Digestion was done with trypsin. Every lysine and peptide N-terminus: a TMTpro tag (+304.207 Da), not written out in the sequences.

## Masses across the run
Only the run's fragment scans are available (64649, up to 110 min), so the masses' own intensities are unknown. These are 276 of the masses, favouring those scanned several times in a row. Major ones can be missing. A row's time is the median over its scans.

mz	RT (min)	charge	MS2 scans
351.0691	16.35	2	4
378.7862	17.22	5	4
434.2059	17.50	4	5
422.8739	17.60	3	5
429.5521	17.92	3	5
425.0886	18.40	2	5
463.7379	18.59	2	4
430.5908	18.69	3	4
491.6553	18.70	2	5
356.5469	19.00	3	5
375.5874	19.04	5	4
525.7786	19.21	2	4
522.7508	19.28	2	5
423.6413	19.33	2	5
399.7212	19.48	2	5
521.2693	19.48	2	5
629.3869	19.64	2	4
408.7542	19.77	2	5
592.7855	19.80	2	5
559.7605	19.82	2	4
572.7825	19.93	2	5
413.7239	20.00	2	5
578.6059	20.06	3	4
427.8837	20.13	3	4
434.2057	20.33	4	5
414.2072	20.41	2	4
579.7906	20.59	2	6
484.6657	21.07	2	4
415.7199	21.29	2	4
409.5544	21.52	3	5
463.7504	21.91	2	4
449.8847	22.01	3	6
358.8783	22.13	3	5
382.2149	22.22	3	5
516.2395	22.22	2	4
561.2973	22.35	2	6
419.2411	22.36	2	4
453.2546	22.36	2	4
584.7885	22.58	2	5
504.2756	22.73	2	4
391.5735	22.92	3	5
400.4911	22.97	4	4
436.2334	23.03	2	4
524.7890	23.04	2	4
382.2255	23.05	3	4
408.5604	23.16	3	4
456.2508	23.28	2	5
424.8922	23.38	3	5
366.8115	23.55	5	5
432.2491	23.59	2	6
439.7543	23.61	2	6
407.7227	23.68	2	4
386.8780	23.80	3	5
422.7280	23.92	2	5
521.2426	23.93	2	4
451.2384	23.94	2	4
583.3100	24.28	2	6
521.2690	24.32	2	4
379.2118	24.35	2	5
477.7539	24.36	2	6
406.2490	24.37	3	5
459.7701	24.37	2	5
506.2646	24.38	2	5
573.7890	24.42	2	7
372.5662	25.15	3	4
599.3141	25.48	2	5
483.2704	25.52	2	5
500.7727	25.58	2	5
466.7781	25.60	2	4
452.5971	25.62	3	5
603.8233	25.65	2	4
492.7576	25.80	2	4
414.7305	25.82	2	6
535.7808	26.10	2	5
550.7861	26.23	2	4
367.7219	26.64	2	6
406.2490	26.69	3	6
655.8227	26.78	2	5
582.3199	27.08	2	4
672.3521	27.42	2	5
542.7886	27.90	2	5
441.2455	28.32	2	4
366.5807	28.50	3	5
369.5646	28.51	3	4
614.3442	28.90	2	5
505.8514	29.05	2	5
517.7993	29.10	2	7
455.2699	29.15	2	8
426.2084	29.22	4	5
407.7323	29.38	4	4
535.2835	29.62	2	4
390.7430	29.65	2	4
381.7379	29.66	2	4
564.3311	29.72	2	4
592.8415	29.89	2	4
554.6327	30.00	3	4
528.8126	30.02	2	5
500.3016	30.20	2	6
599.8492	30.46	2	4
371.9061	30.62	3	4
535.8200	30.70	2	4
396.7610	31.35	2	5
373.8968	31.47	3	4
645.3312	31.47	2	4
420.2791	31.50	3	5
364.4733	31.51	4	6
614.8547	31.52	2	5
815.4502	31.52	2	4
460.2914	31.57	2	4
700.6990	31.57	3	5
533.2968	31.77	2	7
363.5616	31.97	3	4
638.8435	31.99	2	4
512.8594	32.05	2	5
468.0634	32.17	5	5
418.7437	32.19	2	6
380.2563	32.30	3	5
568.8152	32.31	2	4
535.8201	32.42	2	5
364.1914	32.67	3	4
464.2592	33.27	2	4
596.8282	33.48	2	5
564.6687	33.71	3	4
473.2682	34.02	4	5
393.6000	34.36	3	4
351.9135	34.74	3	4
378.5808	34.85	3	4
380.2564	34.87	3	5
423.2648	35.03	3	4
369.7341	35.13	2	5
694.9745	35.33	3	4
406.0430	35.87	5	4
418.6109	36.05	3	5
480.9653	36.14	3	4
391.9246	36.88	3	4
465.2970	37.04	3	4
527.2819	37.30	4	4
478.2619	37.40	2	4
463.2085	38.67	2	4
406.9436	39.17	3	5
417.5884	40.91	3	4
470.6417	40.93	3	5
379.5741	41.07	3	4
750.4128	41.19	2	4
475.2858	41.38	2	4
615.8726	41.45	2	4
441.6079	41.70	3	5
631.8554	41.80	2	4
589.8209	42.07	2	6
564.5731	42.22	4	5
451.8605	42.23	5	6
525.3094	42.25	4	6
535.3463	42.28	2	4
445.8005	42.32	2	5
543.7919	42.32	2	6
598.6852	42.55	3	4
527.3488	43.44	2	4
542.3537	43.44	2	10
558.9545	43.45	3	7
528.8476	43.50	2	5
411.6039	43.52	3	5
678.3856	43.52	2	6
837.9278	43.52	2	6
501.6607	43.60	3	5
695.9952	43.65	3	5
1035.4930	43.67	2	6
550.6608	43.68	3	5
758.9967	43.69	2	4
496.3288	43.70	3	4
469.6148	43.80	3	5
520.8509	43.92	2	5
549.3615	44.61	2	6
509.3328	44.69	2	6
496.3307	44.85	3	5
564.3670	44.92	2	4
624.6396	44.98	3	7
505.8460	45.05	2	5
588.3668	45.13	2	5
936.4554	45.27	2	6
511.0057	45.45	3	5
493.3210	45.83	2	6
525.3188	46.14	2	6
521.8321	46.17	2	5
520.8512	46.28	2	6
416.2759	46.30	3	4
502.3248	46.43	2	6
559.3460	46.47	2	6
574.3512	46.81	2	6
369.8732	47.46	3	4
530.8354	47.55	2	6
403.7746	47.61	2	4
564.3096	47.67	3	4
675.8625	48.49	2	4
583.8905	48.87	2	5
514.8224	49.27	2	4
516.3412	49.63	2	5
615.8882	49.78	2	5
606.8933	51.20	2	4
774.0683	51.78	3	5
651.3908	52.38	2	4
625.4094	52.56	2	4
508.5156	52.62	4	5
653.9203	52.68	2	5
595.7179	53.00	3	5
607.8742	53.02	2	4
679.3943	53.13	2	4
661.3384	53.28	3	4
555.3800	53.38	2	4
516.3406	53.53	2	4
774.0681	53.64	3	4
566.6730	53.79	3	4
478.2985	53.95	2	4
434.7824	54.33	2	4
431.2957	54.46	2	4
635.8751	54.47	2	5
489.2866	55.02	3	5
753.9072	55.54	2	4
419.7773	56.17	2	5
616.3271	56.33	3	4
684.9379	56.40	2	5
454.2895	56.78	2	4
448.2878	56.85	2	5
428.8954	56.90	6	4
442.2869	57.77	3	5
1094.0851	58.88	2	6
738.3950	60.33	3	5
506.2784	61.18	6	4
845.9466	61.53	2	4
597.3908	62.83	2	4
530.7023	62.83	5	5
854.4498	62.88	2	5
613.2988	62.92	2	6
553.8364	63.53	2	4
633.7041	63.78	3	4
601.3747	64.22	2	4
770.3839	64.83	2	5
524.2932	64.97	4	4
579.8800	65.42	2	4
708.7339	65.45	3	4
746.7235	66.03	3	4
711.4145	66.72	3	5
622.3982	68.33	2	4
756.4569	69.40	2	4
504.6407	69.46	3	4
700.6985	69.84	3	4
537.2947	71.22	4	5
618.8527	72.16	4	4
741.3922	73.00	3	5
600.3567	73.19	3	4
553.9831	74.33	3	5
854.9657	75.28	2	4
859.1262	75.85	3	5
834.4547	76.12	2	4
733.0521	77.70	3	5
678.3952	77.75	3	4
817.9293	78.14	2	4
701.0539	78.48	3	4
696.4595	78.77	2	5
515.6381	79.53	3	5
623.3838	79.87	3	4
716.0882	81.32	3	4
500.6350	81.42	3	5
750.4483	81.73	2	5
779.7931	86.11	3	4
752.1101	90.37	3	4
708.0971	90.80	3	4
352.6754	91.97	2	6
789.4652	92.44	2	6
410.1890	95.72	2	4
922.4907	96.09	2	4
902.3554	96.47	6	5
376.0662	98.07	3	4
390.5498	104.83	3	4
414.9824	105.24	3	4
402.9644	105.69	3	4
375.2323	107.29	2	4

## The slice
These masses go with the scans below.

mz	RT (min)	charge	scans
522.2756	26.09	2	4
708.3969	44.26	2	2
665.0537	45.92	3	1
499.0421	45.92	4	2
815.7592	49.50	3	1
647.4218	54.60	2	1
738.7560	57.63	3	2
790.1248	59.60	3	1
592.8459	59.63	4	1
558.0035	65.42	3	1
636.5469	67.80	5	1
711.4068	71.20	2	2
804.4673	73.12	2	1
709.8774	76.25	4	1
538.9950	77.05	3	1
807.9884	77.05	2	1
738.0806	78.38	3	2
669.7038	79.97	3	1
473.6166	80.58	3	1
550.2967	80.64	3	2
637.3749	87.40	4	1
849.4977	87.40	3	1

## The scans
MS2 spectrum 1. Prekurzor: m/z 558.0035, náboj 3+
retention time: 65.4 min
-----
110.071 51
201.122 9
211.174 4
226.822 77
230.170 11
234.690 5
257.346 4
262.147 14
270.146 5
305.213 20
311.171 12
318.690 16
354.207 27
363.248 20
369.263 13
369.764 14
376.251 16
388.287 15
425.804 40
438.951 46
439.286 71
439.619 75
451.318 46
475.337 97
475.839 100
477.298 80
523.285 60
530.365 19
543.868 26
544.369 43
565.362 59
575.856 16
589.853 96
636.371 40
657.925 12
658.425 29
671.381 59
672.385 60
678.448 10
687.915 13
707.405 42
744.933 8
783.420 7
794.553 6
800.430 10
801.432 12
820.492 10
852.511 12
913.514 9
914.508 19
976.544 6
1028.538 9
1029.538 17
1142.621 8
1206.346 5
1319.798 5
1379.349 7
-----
Marked peaks:
451.318	y1 +K
565.362	y2 +N
678.448	y3 +I
852.511	y5 +SS
376.251	b1 +A
523.285	b2 +M(ox)
636.371	b3 +I
707.405	b4 +A
820.492	b5 +L
976.544	b7-H2O
305.213	tag ion
Candidates:
  AM(ox)IALSSINK (firm)
Likely also present: KIVHIDIEPTQIGR/4 at m/z 557.59, with y6 671.381, y7 800.430, y8 913.514, y9 1028.538

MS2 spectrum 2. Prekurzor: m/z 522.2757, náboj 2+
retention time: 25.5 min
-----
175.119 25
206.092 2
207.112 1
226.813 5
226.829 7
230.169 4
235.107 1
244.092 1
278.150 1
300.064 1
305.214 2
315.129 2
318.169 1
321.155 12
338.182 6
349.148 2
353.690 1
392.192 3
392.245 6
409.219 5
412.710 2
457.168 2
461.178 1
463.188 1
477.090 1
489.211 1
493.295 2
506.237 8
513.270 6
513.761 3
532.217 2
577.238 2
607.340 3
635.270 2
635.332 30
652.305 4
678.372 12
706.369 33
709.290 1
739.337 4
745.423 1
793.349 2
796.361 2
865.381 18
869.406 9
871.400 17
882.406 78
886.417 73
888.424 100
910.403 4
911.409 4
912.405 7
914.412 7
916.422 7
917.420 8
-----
Marked peaks:
175.119	y1 +R
338.182	y2 +Y
409.219	y3 +A
652.305	y6 +GGE
392.245	b1 +S
635.332	b4 +GGE
706.369	b5 +A
321.155	y2-NH3
392.192	y3-NH3
607.340	a4
678.372	a5
513.270	precursor-H2O++
513.761	precursor-NH3++
244.092	internal GGE
315.129	internal GGEA
305.214	tag ion
Candidates:
  SGGEAYR (tentative)

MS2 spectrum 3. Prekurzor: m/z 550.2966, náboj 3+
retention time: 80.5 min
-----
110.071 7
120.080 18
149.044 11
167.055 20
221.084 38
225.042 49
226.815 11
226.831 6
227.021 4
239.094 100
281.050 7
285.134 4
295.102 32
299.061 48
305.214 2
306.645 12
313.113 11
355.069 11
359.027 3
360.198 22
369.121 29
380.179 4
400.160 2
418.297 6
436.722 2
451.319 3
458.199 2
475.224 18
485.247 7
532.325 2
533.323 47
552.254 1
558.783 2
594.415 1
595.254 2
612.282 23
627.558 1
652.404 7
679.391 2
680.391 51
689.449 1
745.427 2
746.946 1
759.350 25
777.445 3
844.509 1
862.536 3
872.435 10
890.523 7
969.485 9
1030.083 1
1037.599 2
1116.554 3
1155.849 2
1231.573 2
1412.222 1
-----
Marked peaks:
360.198	y3 +QGR
475.224	y4 +D
612.282	y5 +H
306.645	y5++
759.350	y6 +F
380.179	y6++
872.435	y7 +L
436.722	y7++
969.485	y8 +P
485.247	y8++
1116.554	y9 +F
558.783	y9++
1231.573	y10 +D
418.297	b1 +L
533.323	b2 +D
680.391	b3 +F
777.445	b4 +P
890.523	b5 +L
1037.599	b6 +F
458.199	y4-NH3
595.254	y5-NH3
862.536	a5
285.134	internal FH
400.160	internal FHD
110.071	immonium H
120.080	immonium F
305.214	tag ion
Candidates:
  LDFPLFHDQGR (firm)

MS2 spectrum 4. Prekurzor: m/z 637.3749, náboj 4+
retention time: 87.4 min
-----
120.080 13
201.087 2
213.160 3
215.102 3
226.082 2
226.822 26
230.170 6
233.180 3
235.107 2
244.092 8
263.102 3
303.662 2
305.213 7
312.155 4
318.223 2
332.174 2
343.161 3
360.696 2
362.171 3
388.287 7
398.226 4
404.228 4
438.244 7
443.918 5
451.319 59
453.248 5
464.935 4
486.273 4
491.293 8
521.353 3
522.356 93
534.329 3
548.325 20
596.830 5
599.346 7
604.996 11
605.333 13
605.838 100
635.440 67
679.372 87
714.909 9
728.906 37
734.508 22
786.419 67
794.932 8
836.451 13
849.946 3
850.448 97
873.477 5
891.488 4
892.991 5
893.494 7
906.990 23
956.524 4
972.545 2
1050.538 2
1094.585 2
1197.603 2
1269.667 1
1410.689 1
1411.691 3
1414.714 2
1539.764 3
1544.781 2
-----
Marked peaks:
451.319	y1 +K
522.356	y2 +A
635.440	y3 +L
318.223	y3++
734.508	y4 +V
491.293	b1 +W
548.325	b4++ +DGK
605.838	b5++ +D
679.372	b6++ +F
728.906	b7++ +V
786.419	b8++ +D
850.448	b9++ +Q
906.990	b10++ +L
956.524	b11++ +V
596.830	b5-H2O++
213.160	internal LV
215.102	internal VD
235.107	internal DF-CO
244.092	internal DQ
263.102	internal DF
343.161	internal VDQ
362.171	internal DFV
120.080	immonium F
305.213	tag ion
Candidates:
  WDGKDFVDQLVLAK (firm)

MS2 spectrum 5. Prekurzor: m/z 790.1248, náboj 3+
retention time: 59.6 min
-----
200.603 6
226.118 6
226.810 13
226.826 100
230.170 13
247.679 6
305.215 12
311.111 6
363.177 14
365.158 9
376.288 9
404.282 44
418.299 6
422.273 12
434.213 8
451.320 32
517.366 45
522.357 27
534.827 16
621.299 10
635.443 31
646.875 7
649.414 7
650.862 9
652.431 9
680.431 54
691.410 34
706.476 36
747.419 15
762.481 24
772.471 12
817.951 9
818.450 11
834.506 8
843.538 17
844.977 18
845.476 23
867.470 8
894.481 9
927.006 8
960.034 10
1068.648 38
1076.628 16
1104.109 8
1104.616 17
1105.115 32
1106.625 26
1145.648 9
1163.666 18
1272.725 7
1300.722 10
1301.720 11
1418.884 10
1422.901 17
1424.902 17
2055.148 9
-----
Marked peaks:
451.320	y1 +K
522.357	y2 +A
635.443	y3 +L
706.476	y4 +A
843.538	y5 +H
422.273	y5++
1068.648	y7 +PQ
534.827	y7++
646.875	y9++ +SH
844.977	y13++
404.282	b1 +V
517.366	b2 +I
680.431	b3 +Y
834.506	b5 +PG
1076.628	b7 +LE
1163.666	b8 +S
1300.722	b9 +H
650.862	b9++
867.470	b13++
1145.648	b8-H2O
376.288	a1
652.431	a3
1272.725	a9
226.118	internal PQ
363.177	internal HPQ
434.213	internal PQHA
621.299	internal PGLESH
305.215	tag ion
845.476	y13++ 13C
1301.720	b9 13C
Candidates:
  VIYPGLESHPQHALAK (firm)

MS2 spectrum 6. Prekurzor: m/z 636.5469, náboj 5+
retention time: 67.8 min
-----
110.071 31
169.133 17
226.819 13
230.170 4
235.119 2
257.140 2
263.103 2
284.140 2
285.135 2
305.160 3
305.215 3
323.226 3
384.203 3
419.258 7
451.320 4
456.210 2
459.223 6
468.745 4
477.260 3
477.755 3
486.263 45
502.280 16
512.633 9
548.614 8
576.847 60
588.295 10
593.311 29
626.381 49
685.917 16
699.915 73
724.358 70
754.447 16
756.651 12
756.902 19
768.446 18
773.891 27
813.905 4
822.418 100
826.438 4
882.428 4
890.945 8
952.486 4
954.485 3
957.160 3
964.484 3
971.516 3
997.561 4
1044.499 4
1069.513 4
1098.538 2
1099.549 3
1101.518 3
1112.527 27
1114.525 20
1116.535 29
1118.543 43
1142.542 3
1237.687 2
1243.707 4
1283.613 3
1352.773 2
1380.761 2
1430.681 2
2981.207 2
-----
Marked peaks:
502.280	y4
971.516	y8
486.263	y8++
593.311	y10++ +VD
724.358	y12++ +FD
773.891	y13++ +V
822.418	y14++ +P
548.614	y14+++
890.945	y15++ +H
964.484	y16++ +F
419.258	b1 +N
576.847	b5++
626.381	b6++ +V
699.915	b7++ +F
768.446	b8++ +H
512.633	b8+++
997.561	b12++
826.438	y7-NH3
954.485	y8-NH3
477.755	y8-NH3++
1069.513	y9-NH3
1283.613	y11-NH3
1430.681	y12-NH3
813.905	y14-NH3++
882.428	y15-NH3++
235.119	internal HP
257.140	internal FH-CO
263.103	internal FD
285.135	internal FH
384.203	internal VFH
459.223	internal PVFD
110.071	immonium H
305.215	tag ion
Candidates:
  NVSKDVFHPVFDVDQQGRPVMR (good)

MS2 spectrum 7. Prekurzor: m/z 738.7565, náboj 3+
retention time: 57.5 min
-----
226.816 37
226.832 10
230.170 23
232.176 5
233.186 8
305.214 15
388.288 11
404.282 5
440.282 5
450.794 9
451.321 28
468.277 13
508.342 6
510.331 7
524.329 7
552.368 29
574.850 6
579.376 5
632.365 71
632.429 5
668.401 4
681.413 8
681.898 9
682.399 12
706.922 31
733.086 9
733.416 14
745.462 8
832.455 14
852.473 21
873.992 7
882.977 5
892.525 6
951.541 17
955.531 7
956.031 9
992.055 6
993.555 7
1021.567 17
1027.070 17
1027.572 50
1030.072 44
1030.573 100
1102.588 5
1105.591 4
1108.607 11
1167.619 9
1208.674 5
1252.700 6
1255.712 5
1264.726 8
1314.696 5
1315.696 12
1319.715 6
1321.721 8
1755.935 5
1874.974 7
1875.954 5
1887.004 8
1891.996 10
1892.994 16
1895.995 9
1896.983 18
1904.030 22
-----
Marked peaks:
451.321	y1 +K
552.368	y2 +T
681.413	y3 +E
852.473	y5 +NG
951.541	y6 +V
1167.619	y8 +TD
1314.696	y9 +F
873.992	y10++ +K
468.277	b1 +Y
450.794	b2++ +K
524.329	b3++ +F
574.850	b4++ +T
632.365	b5++ +D
681.898	b6++ +V
440.282	a1
733.086	precursor-NH3+++
305.214	tag ion
682.399	b6++ 13C
733.416	precursor-NH3+++ 13C
Candidates:
  YKFTDVNGETK (firm)

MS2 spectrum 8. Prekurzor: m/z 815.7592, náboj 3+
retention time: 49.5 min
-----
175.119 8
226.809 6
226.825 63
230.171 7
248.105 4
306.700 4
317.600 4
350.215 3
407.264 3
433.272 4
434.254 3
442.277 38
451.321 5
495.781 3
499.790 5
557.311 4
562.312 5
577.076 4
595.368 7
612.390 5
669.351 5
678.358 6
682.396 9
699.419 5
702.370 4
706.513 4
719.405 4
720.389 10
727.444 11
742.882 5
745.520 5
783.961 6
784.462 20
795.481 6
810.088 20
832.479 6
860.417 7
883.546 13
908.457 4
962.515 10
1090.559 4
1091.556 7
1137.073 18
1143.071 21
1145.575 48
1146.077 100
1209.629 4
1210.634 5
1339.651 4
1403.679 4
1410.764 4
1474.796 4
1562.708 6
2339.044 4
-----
Marked peaks:
175.119	y1 +R
612.390	y5
306.700	y5++
699.419	y6 +S
350.215	y6++
883.546	y8 +AL
442.277	y8++
499.790	y9++ +D
433.272	b1 +Q
562.312	b2 +Q(deam)
720.389	b4 +AS
962.515	b6 +LE
1091.556	b7 +E
1562.708	b11
595.368	y5-NH3
682.396	y6-NH3
795.481	y7-NH3
1209.629	y11-NH3
669.351	y12-NH3++
702.370	b4-H2O
810.088	precursor-NH3+++
1210.634	y11-NH3 13C
Candidates:
  QQ(deam)ASLEEQNNDALSPAIRR (speculative)
  QQASLEEQNN(deam)DALSPAIRR (speculative)
  Q(deam)QASLEEQNNDALSPAIRR (speculative)
  QQASLEEQ(deam)NNDALSPAIRR (speculative)
Too few site-determining ions to place the modification firmly.

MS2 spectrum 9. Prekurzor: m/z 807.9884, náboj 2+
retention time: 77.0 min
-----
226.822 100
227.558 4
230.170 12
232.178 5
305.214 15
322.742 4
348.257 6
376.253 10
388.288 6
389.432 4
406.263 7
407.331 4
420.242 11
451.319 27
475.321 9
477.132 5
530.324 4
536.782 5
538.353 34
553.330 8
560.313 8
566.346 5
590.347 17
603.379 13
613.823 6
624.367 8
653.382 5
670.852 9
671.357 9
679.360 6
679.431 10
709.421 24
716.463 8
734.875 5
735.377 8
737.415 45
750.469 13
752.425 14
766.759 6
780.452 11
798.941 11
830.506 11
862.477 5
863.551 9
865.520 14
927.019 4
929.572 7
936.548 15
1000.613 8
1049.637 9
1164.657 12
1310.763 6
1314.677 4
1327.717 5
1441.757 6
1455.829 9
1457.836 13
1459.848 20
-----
Marked peaks:
451.319	y1 +K
566.346	y2 +D
679.431	y3 +L
750.469	y4 +A
863.551	y5 +L
406.263	b1 +T
553.330	b2 +F
624.367	b3 +A
752.425	b4 +Q
936.548	b6 +LA
1049.637	b7 +L
1164.657	b8 +D
305.214	tag ion
Candidates:
  TFAQLALDK (firm)

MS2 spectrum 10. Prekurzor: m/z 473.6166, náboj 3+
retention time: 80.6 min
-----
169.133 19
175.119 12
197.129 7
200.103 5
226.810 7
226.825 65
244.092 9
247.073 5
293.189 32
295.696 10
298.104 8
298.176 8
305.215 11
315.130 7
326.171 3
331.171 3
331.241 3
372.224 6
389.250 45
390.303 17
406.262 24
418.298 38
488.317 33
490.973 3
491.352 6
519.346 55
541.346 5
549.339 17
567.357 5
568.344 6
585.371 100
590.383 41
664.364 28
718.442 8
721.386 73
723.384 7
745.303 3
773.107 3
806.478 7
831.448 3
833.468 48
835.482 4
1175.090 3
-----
Marked peaks:
175.119	y1 +R
389.250	y3 +TI
488.317	y4 +V
585.371	y5 +P
293.189	y5++
418.298	b1 +I
549.339	b2 +M
664.364	b3 +D
721.386	b4 +G
372.224	y3-NH3
567.357	y5-H2O
568.344	y5-NH3
390.303	a1
169.133	internal PV-CO
197.129	internal PV
247.073	internal MD
298.176	internal PVT
305.215	tag ion
Candidates:
  IMDGLPVTIR (firm)

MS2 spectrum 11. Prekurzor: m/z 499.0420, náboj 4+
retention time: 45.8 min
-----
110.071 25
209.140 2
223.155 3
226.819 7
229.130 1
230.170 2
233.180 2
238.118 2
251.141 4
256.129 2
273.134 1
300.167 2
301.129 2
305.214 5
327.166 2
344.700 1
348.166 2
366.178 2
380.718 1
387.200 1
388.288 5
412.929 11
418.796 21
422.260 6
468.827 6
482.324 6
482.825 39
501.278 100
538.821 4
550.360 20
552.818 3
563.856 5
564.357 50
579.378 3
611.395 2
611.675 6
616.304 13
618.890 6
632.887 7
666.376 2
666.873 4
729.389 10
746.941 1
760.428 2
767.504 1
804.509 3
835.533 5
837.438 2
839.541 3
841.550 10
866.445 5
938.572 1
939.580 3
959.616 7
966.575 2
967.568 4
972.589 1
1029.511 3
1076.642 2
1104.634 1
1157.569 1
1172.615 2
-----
Marked peaks:
501.278	y5
251.141	y5++
616.304	y6 +D
729.389	y7 +I
866.445	y8 +H
1029.511	y9 +Y
1157.569	y10 +Q
418.796	b2++ +VK
482.825	b3++ +Q
564.357	b4++ +Y
632.887	b5++ +H
422.260	b5+++
746.941	b7++ +ID
229.130	y2-NH3
300.167	y3-NH3
387.200	y4-NH3
238.118	internal PSA-H2O
256.129	internal PSA
273.134	internal YH-CO
301.129	internal YH
327.166	internal PSAA
366.178	internal HID
110.071	immonium H
305.214	tag ion
Candidates:
  VKQYHIDPSAAR (firm)

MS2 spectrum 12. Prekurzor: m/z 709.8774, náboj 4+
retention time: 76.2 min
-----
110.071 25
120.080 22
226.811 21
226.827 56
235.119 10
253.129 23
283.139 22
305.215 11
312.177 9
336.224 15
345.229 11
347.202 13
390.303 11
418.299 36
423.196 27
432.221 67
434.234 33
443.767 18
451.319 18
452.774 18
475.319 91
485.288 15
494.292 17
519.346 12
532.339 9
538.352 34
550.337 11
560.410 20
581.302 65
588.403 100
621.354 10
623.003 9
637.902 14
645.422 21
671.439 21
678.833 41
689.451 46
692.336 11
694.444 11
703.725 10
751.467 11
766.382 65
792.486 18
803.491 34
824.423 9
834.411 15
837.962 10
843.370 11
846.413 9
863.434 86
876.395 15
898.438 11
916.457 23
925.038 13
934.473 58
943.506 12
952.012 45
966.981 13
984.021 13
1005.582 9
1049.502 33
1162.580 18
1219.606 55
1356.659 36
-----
Marked peaks:
347.202	y3 +TAR
434.234	y4 +S
581.302	y5 +F
766.382	y7 +GQ
863.434	y8 +P
432.221	y8++
934.473	y9 +A
1049.502	y10 +D
1162.580	y11 +L
1219.606	y12 +G
1356.659	y13 +H
678.833	y13++
916.457	y17++
966.981	y18++ +T
418.299	b1 +L
475.319	b2 +G
588.403	b3 +L
689.451	b4 +T
803.491	b5 +N
1005.582	b7 +TT
837.962	b13++
952.012	b15++ +LD
692.336	y6-NH3
846.413	y8-NH3
834.411	y16-NH3++
671.439	b4-H2O
943.506	b15-NH3++
390.303	a1
560.410	a3
283.139	internal PGQ
423.196	internal HGLD
110.071	immonium H
120.080	immonium F
305.215	tag ion
Candidates:
  LGLTNTTFQTVHGLDAPGQFSTAR (firm)

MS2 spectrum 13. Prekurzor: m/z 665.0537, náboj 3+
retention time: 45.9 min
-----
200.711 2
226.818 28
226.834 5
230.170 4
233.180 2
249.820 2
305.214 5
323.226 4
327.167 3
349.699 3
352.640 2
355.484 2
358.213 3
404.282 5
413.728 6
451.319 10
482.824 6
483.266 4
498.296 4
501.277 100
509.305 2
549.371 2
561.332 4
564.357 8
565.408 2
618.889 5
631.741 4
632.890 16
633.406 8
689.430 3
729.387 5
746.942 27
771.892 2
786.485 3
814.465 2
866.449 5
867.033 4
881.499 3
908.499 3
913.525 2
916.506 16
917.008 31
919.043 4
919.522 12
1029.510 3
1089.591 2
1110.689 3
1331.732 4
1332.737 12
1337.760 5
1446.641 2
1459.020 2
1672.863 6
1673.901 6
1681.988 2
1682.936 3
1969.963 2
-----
Same neutral mass as scan 11, in a different charge state and at about the same time. Recurring here: scan 11's b3++, b4++, b5++, b7++, y5, y7, y8 and y9.
Marked peaks:
501.277	y5
729.387	y7 +ID
866.449	y8 +H
1029.510	y9 +Y
404.282	b1 +V
482.824	b3++ +KQ
564.357	b4++ +Y
632.890	b5++ +H
689.430	b6++ +I
746.942	b7++ +D
483.266	y5-H2O
1110.689	b4-NH3
327.167	internal PSAA
305.214	tag ion
Candidates:
  VKQYHIDPSAAR (firm)

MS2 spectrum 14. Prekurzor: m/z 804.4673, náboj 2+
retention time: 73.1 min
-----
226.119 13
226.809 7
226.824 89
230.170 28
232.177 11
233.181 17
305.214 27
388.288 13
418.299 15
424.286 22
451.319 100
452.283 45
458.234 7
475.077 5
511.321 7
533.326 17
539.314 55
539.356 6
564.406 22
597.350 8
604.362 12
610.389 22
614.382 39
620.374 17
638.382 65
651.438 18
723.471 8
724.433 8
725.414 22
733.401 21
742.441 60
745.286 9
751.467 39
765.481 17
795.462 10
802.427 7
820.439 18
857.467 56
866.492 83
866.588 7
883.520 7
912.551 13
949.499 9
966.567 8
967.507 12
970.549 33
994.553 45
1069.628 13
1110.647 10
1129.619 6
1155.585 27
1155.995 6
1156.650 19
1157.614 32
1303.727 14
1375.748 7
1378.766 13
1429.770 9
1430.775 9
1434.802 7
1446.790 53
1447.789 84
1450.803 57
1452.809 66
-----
Marked peaks:
451.319	y1 +K
614.382	y2 +Y
742.441	y3 +Q
857.467	y4 +D
970.549	y5 +I
1069.628	y6 +V
1156.650	y7 +S
452.283	b1 +F
539.314	b2 +S
638.382	b3 +V
751.467	b4 +I
866.492	b5 +D
994.553	b6 +Q
1157.614	b7 +Y
597.350	y2-NH3
724.433	y3-H2O
725.414	y3-NH3
620.374	b3-H2O
424.286	a1
511.321	a2
610.389	a3
723.471	a4
1129.619	a7
795.462	precursor-H2O++
305.214	tag ion
Candidates:
  FSVIDQYK (firm)

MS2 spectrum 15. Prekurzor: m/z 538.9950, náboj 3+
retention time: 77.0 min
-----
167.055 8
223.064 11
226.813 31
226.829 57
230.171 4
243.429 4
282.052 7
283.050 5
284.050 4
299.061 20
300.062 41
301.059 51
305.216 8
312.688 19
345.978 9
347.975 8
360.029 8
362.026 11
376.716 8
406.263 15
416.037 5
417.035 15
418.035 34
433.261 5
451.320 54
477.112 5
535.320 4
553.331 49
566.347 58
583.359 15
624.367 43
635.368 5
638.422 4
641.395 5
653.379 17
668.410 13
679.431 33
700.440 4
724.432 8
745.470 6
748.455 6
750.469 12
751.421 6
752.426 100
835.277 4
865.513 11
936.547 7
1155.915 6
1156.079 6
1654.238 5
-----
Same neutral mass as scan 9, at another charge and at about the same time. Recurring here: that scan's b2, b3, b4, b6, y1, y2, y3 and y4.
Marked peaks:
451.320	y1 +K
566.347	y2 +D
679.431	y3 +L
750.469	y4 +A
406.263	b1 +T
553.331	b2 +F
624.367	b3 +A
752.426	b4 +Q
865.513	b5 +L
936.547	b6 +A
535.320	b2-H2O
724.432	a4
305.216	tag ion
Candidates:
  TFAQLALDK (firm)

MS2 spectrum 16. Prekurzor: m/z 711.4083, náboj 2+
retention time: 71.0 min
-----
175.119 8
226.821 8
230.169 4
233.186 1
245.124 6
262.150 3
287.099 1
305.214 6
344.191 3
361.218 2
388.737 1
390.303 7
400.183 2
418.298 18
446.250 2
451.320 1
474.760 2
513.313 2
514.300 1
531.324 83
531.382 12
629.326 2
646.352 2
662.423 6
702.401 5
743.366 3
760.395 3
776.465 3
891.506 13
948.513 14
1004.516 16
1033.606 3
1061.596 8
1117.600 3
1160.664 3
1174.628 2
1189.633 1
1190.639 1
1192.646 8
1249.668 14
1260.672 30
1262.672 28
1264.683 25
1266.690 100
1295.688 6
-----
Marked peaks:
175.119	y1 +R
262.150	y2 +S
361.218	y3 +V
531.324	y5 +GL
646.352	y6 +D
760.395	y7 +N
1004.516	y9 +LM
418.298	b1 +L
531.382	b2 +L
662.423	b3 +M
776.465	b4 +N
948.513	b6 +DG
1061.596	b7 +L
1160.664	b8 +V
245.124	y2-NH3
344.191	y3-NH3
513.313	y5-H2O
514.300	y5-NH3
629.326	y6-NH3
743.366	y7-NH3
390.303	a1
1033.606	a7
702.401	precursor-H2O++
287.099	internal NDG
400.183	internal NDGL
305.214	tag ion
Candidates:
  LLMNDGLVSR (firm)

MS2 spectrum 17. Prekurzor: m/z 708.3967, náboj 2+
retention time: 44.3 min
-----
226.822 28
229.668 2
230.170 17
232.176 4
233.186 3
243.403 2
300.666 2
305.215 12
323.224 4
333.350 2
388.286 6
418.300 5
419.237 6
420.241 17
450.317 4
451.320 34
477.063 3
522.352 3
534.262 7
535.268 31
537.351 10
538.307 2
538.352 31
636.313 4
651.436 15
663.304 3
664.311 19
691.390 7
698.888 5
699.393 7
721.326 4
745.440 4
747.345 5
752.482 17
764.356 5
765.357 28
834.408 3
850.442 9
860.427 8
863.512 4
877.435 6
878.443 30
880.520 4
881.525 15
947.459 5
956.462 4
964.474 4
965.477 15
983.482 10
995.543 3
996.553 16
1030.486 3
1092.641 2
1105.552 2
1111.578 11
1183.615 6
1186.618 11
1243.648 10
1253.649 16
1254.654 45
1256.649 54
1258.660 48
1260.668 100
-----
Marked peaks:
451.320	y1 +K
538.352	y2 +S
651.436	y3 +L
752.482	y4 +T
881.525	y5 +E
996.553	y6 +D
420.241	b1 +D
535.268	b2 +D
664.311	b3 +E
765.357	b4 +T
878.443	b5 +L
965.477	b6 +S
863.512	y5-H2O
747.345	b4-H2O
860.427	b5-H2O
947.459	b6-H2O
636.313	a3
850.442	a5
699.393	precursor-H2O++
305.215	tag ion
Candidates:
  DDETLSK (firm)

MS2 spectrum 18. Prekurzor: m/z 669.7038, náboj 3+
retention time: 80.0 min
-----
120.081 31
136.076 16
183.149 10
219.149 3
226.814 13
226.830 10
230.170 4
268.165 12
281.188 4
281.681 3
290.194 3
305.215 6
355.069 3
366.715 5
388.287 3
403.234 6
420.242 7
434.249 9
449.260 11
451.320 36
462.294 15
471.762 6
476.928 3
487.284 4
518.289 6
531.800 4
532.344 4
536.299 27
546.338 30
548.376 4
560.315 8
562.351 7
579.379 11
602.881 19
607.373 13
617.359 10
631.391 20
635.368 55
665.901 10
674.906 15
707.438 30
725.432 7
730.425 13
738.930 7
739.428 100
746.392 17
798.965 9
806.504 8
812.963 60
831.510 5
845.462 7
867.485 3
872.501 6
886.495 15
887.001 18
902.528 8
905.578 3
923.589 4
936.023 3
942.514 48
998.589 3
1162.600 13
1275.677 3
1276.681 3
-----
Marked peaks:
560.315	y5
746.392	y6 +W
845.462	y7 +V
942.514	y8 +P
471.762	y8++
1162.600	y10 +GY
1275.677	y11 +I
536.299	b3 +GSS
635.368	b4 +V
902.528	b7 +PIG
518.289	b3-H2O
617.359	b4-H2O
607.373	a4
268.165	internal PIG
136.076	immonium Y
305.215	tag ion
1276.681	y11 13C
Candidates:
  GSSVPIGYPVWNTGLR (firm)

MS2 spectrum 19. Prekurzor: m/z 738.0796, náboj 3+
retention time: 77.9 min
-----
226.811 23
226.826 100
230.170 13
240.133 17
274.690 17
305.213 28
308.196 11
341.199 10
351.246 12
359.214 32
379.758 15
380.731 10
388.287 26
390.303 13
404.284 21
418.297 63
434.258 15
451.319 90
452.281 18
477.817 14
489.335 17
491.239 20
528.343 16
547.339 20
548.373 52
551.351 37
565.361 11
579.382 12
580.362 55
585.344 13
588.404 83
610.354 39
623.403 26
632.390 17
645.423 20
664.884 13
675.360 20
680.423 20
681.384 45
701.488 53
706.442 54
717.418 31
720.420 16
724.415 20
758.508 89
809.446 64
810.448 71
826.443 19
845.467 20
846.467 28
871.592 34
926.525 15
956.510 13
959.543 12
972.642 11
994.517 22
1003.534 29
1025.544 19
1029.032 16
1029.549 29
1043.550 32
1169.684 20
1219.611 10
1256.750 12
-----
Marked peaks:
451.319	y1 +K
580.362	y2 +E
717.418	y3 +H
359.214	y3++
846.467	y4 +E
959.543	y5 +L
1169.684	y7 +PL
585.344	y7++
452.281	b1 +F
610.354	b3 +SA
681.384	b4 +A
809.446	b5 +Q
956.510	b6 +F
1043.550	b7 +S
1025.544	b7-H2O
305.213	tag ion
Candidates:
  FSAAQFSPLLEHEK (firm)

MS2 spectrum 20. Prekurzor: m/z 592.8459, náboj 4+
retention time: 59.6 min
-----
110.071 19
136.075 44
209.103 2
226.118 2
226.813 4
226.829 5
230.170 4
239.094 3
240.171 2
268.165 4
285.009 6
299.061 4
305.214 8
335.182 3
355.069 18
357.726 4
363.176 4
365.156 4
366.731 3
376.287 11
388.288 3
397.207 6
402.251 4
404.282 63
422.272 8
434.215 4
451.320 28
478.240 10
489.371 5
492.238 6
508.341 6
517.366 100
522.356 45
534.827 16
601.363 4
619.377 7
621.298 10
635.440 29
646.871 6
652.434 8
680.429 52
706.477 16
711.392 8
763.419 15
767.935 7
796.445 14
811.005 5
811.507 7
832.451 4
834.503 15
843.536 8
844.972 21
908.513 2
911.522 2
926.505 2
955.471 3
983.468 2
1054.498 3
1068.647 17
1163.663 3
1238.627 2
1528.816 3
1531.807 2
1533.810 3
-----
Same neutral mass as scan 5, at another charge and at about the same time. The peaks in common include that scan's y3, y4, y5, y5++, y7, y7++, y9++ and y13++.
Marked peaks:
451.320	y1 +K
522.356	y2 +A
635.440	y3 +L
706.477	y4 +A
843.536	y5 +H
422.272	y5++
1068.647	y7 +PQ
534.827	y7++
646.871	y9++ +SH
711.392	y10++ +E
767.935	y11++ +L
796.445	y12++ +G
844.972	y13++ +P
926.505	y14++ +Y
404.282	b1 +V
517.366	b2 +I
680.429	b3 +Y
834.503	b5 +PG
1163.663	b8 +LES
763.419	b11++ +HPQ
376.287	a1
489.371	a2
652.434	a3
209.103	internal HA
226.118	internal PQ
268.165	internal PGL
363.176	internal HPQ
397.207	internal PGLE
434.215	internal PQHA
621.298	internal PGLESH
110.071	immonium H
136.075	immonium Y
305.214	tag ion
Candidates:
  VIYPGLESHPQHALAK (firm)

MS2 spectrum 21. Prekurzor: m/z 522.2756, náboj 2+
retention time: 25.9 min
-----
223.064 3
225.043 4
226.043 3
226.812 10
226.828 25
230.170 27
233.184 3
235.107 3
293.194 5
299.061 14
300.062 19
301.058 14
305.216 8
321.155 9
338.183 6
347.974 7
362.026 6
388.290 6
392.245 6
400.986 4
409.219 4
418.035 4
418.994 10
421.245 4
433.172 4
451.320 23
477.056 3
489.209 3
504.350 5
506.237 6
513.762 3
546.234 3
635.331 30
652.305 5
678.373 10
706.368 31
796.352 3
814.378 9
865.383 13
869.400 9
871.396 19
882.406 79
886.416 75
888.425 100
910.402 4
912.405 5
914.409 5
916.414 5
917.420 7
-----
Marked peaks: none made
Candidates: none found

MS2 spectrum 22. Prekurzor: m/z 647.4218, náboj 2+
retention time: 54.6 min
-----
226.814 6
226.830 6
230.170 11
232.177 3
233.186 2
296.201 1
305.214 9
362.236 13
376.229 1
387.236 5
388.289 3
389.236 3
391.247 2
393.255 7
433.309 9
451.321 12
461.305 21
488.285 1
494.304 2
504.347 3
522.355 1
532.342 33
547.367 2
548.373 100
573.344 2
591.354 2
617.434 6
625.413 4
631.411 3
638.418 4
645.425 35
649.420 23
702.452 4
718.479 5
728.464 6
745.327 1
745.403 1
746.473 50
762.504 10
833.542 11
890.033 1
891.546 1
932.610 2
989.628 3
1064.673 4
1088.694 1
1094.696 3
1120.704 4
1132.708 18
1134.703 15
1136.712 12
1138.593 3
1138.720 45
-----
Marked peaks:
451.321	y1 +K
548.373	y2 +P
649.420	y3 +T
762.504	y4 +L
833.542	y5 +A
932.610	y6 +V
362.236	b1 +G
461.305	b2 +V
532.342	b3 +A
645.425	b4 +L
746.473	b5 +T
631.411	y3-H2O
728.464	b5-H2O
433.309	a2
504.347	a3
617.434	a4
718.479	a5
638.418	precursor-H2O++
305.214	tag ion
Candidates:
  GVALTPK (firm)

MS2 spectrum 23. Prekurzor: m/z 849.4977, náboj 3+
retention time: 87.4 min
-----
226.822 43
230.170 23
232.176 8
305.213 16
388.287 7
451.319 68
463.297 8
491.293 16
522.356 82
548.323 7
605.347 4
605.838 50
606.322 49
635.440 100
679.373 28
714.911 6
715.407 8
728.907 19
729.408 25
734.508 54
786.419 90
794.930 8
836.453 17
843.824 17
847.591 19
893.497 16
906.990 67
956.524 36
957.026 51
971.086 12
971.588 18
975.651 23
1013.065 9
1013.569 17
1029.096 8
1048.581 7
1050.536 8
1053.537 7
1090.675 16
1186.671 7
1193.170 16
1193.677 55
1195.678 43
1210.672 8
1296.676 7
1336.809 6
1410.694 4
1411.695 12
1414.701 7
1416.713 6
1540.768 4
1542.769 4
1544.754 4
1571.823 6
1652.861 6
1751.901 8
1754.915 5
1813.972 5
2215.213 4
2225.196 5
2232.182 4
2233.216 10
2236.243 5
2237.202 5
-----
Same neutral mass as scan 4, in a different charge state and at about the same time. Recurring here: that scan's b7++, b8++, b10++, b11++, y1, y2, y3 and y4.
Marked peaks:
451.319	y1 +K
522.356	y2 +A
635.440	y3 +L
734.508	y4 +V
847.591	y5 +L
975.651	y6 +Q
1090.675	y7 +D
1336.809	y9 +FV
971.086	y12++ +GKD
491.293	b1 +W
606.322	b2 +D
548.323	b4++ +GK
1210.672	b5 +D
605.838	b5++
679.373	b6++ +F
728.907	b7++ +V
1571.823	b8 +D
786.419	b8++
906.990	b10++ +QL
956.524	b11++ +V
1013.065	b12++ +L
1048.581	b13++ +A
463.297	a1
843.824	precursor-NH3+++
305.213	tag ion
729.408	b7++ 13C
957.026	b11++ 13C
971.588	y12++ 13C
1013.569	b12++ 13C
Candidates:
  WDGKDFVDQLVLAK (firm)

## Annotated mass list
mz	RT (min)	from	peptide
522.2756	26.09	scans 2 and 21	SGGEAYR (only a guess)
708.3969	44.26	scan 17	DDETLSK
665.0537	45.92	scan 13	VKQYHIDPSAAR
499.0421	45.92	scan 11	VKQYHIDPSAAR
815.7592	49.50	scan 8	QQ(deam)ASLEEQNNDALSPAIRR (site uncertain)
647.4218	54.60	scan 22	GVALTPK
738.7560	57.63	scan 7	YKFTDVNGETK
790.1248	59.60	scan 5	VIYPGLESHPQHALAK
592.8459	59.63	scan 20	VIYPGLESHPQHALAK
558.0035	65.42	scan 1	AM(ox)IALSSINK
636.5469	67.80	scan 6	NVSKDVFHPVFDVDQQGRPVMR
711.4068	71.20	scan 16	LLMNDGLVSR
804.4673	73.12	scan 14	FSVIDQYK
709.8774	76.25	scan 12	LGLTNTTFQTVHGLDAPGQFSTAR
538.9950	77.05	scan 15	TFAQLALDK
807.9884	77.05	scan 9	TFAQLALDK
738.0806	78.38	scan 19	FSAAQFSPLLEHEK
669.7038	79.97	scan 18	GSSVPIGYPVWNTGLR
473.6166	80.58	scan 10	IMDGLPVTIR
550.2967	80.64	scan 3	LDFPLFHDQGR
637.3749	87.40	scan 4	WDGKDFVDQLVLAK
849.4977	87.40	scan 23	WDGKDFVDQLVLAK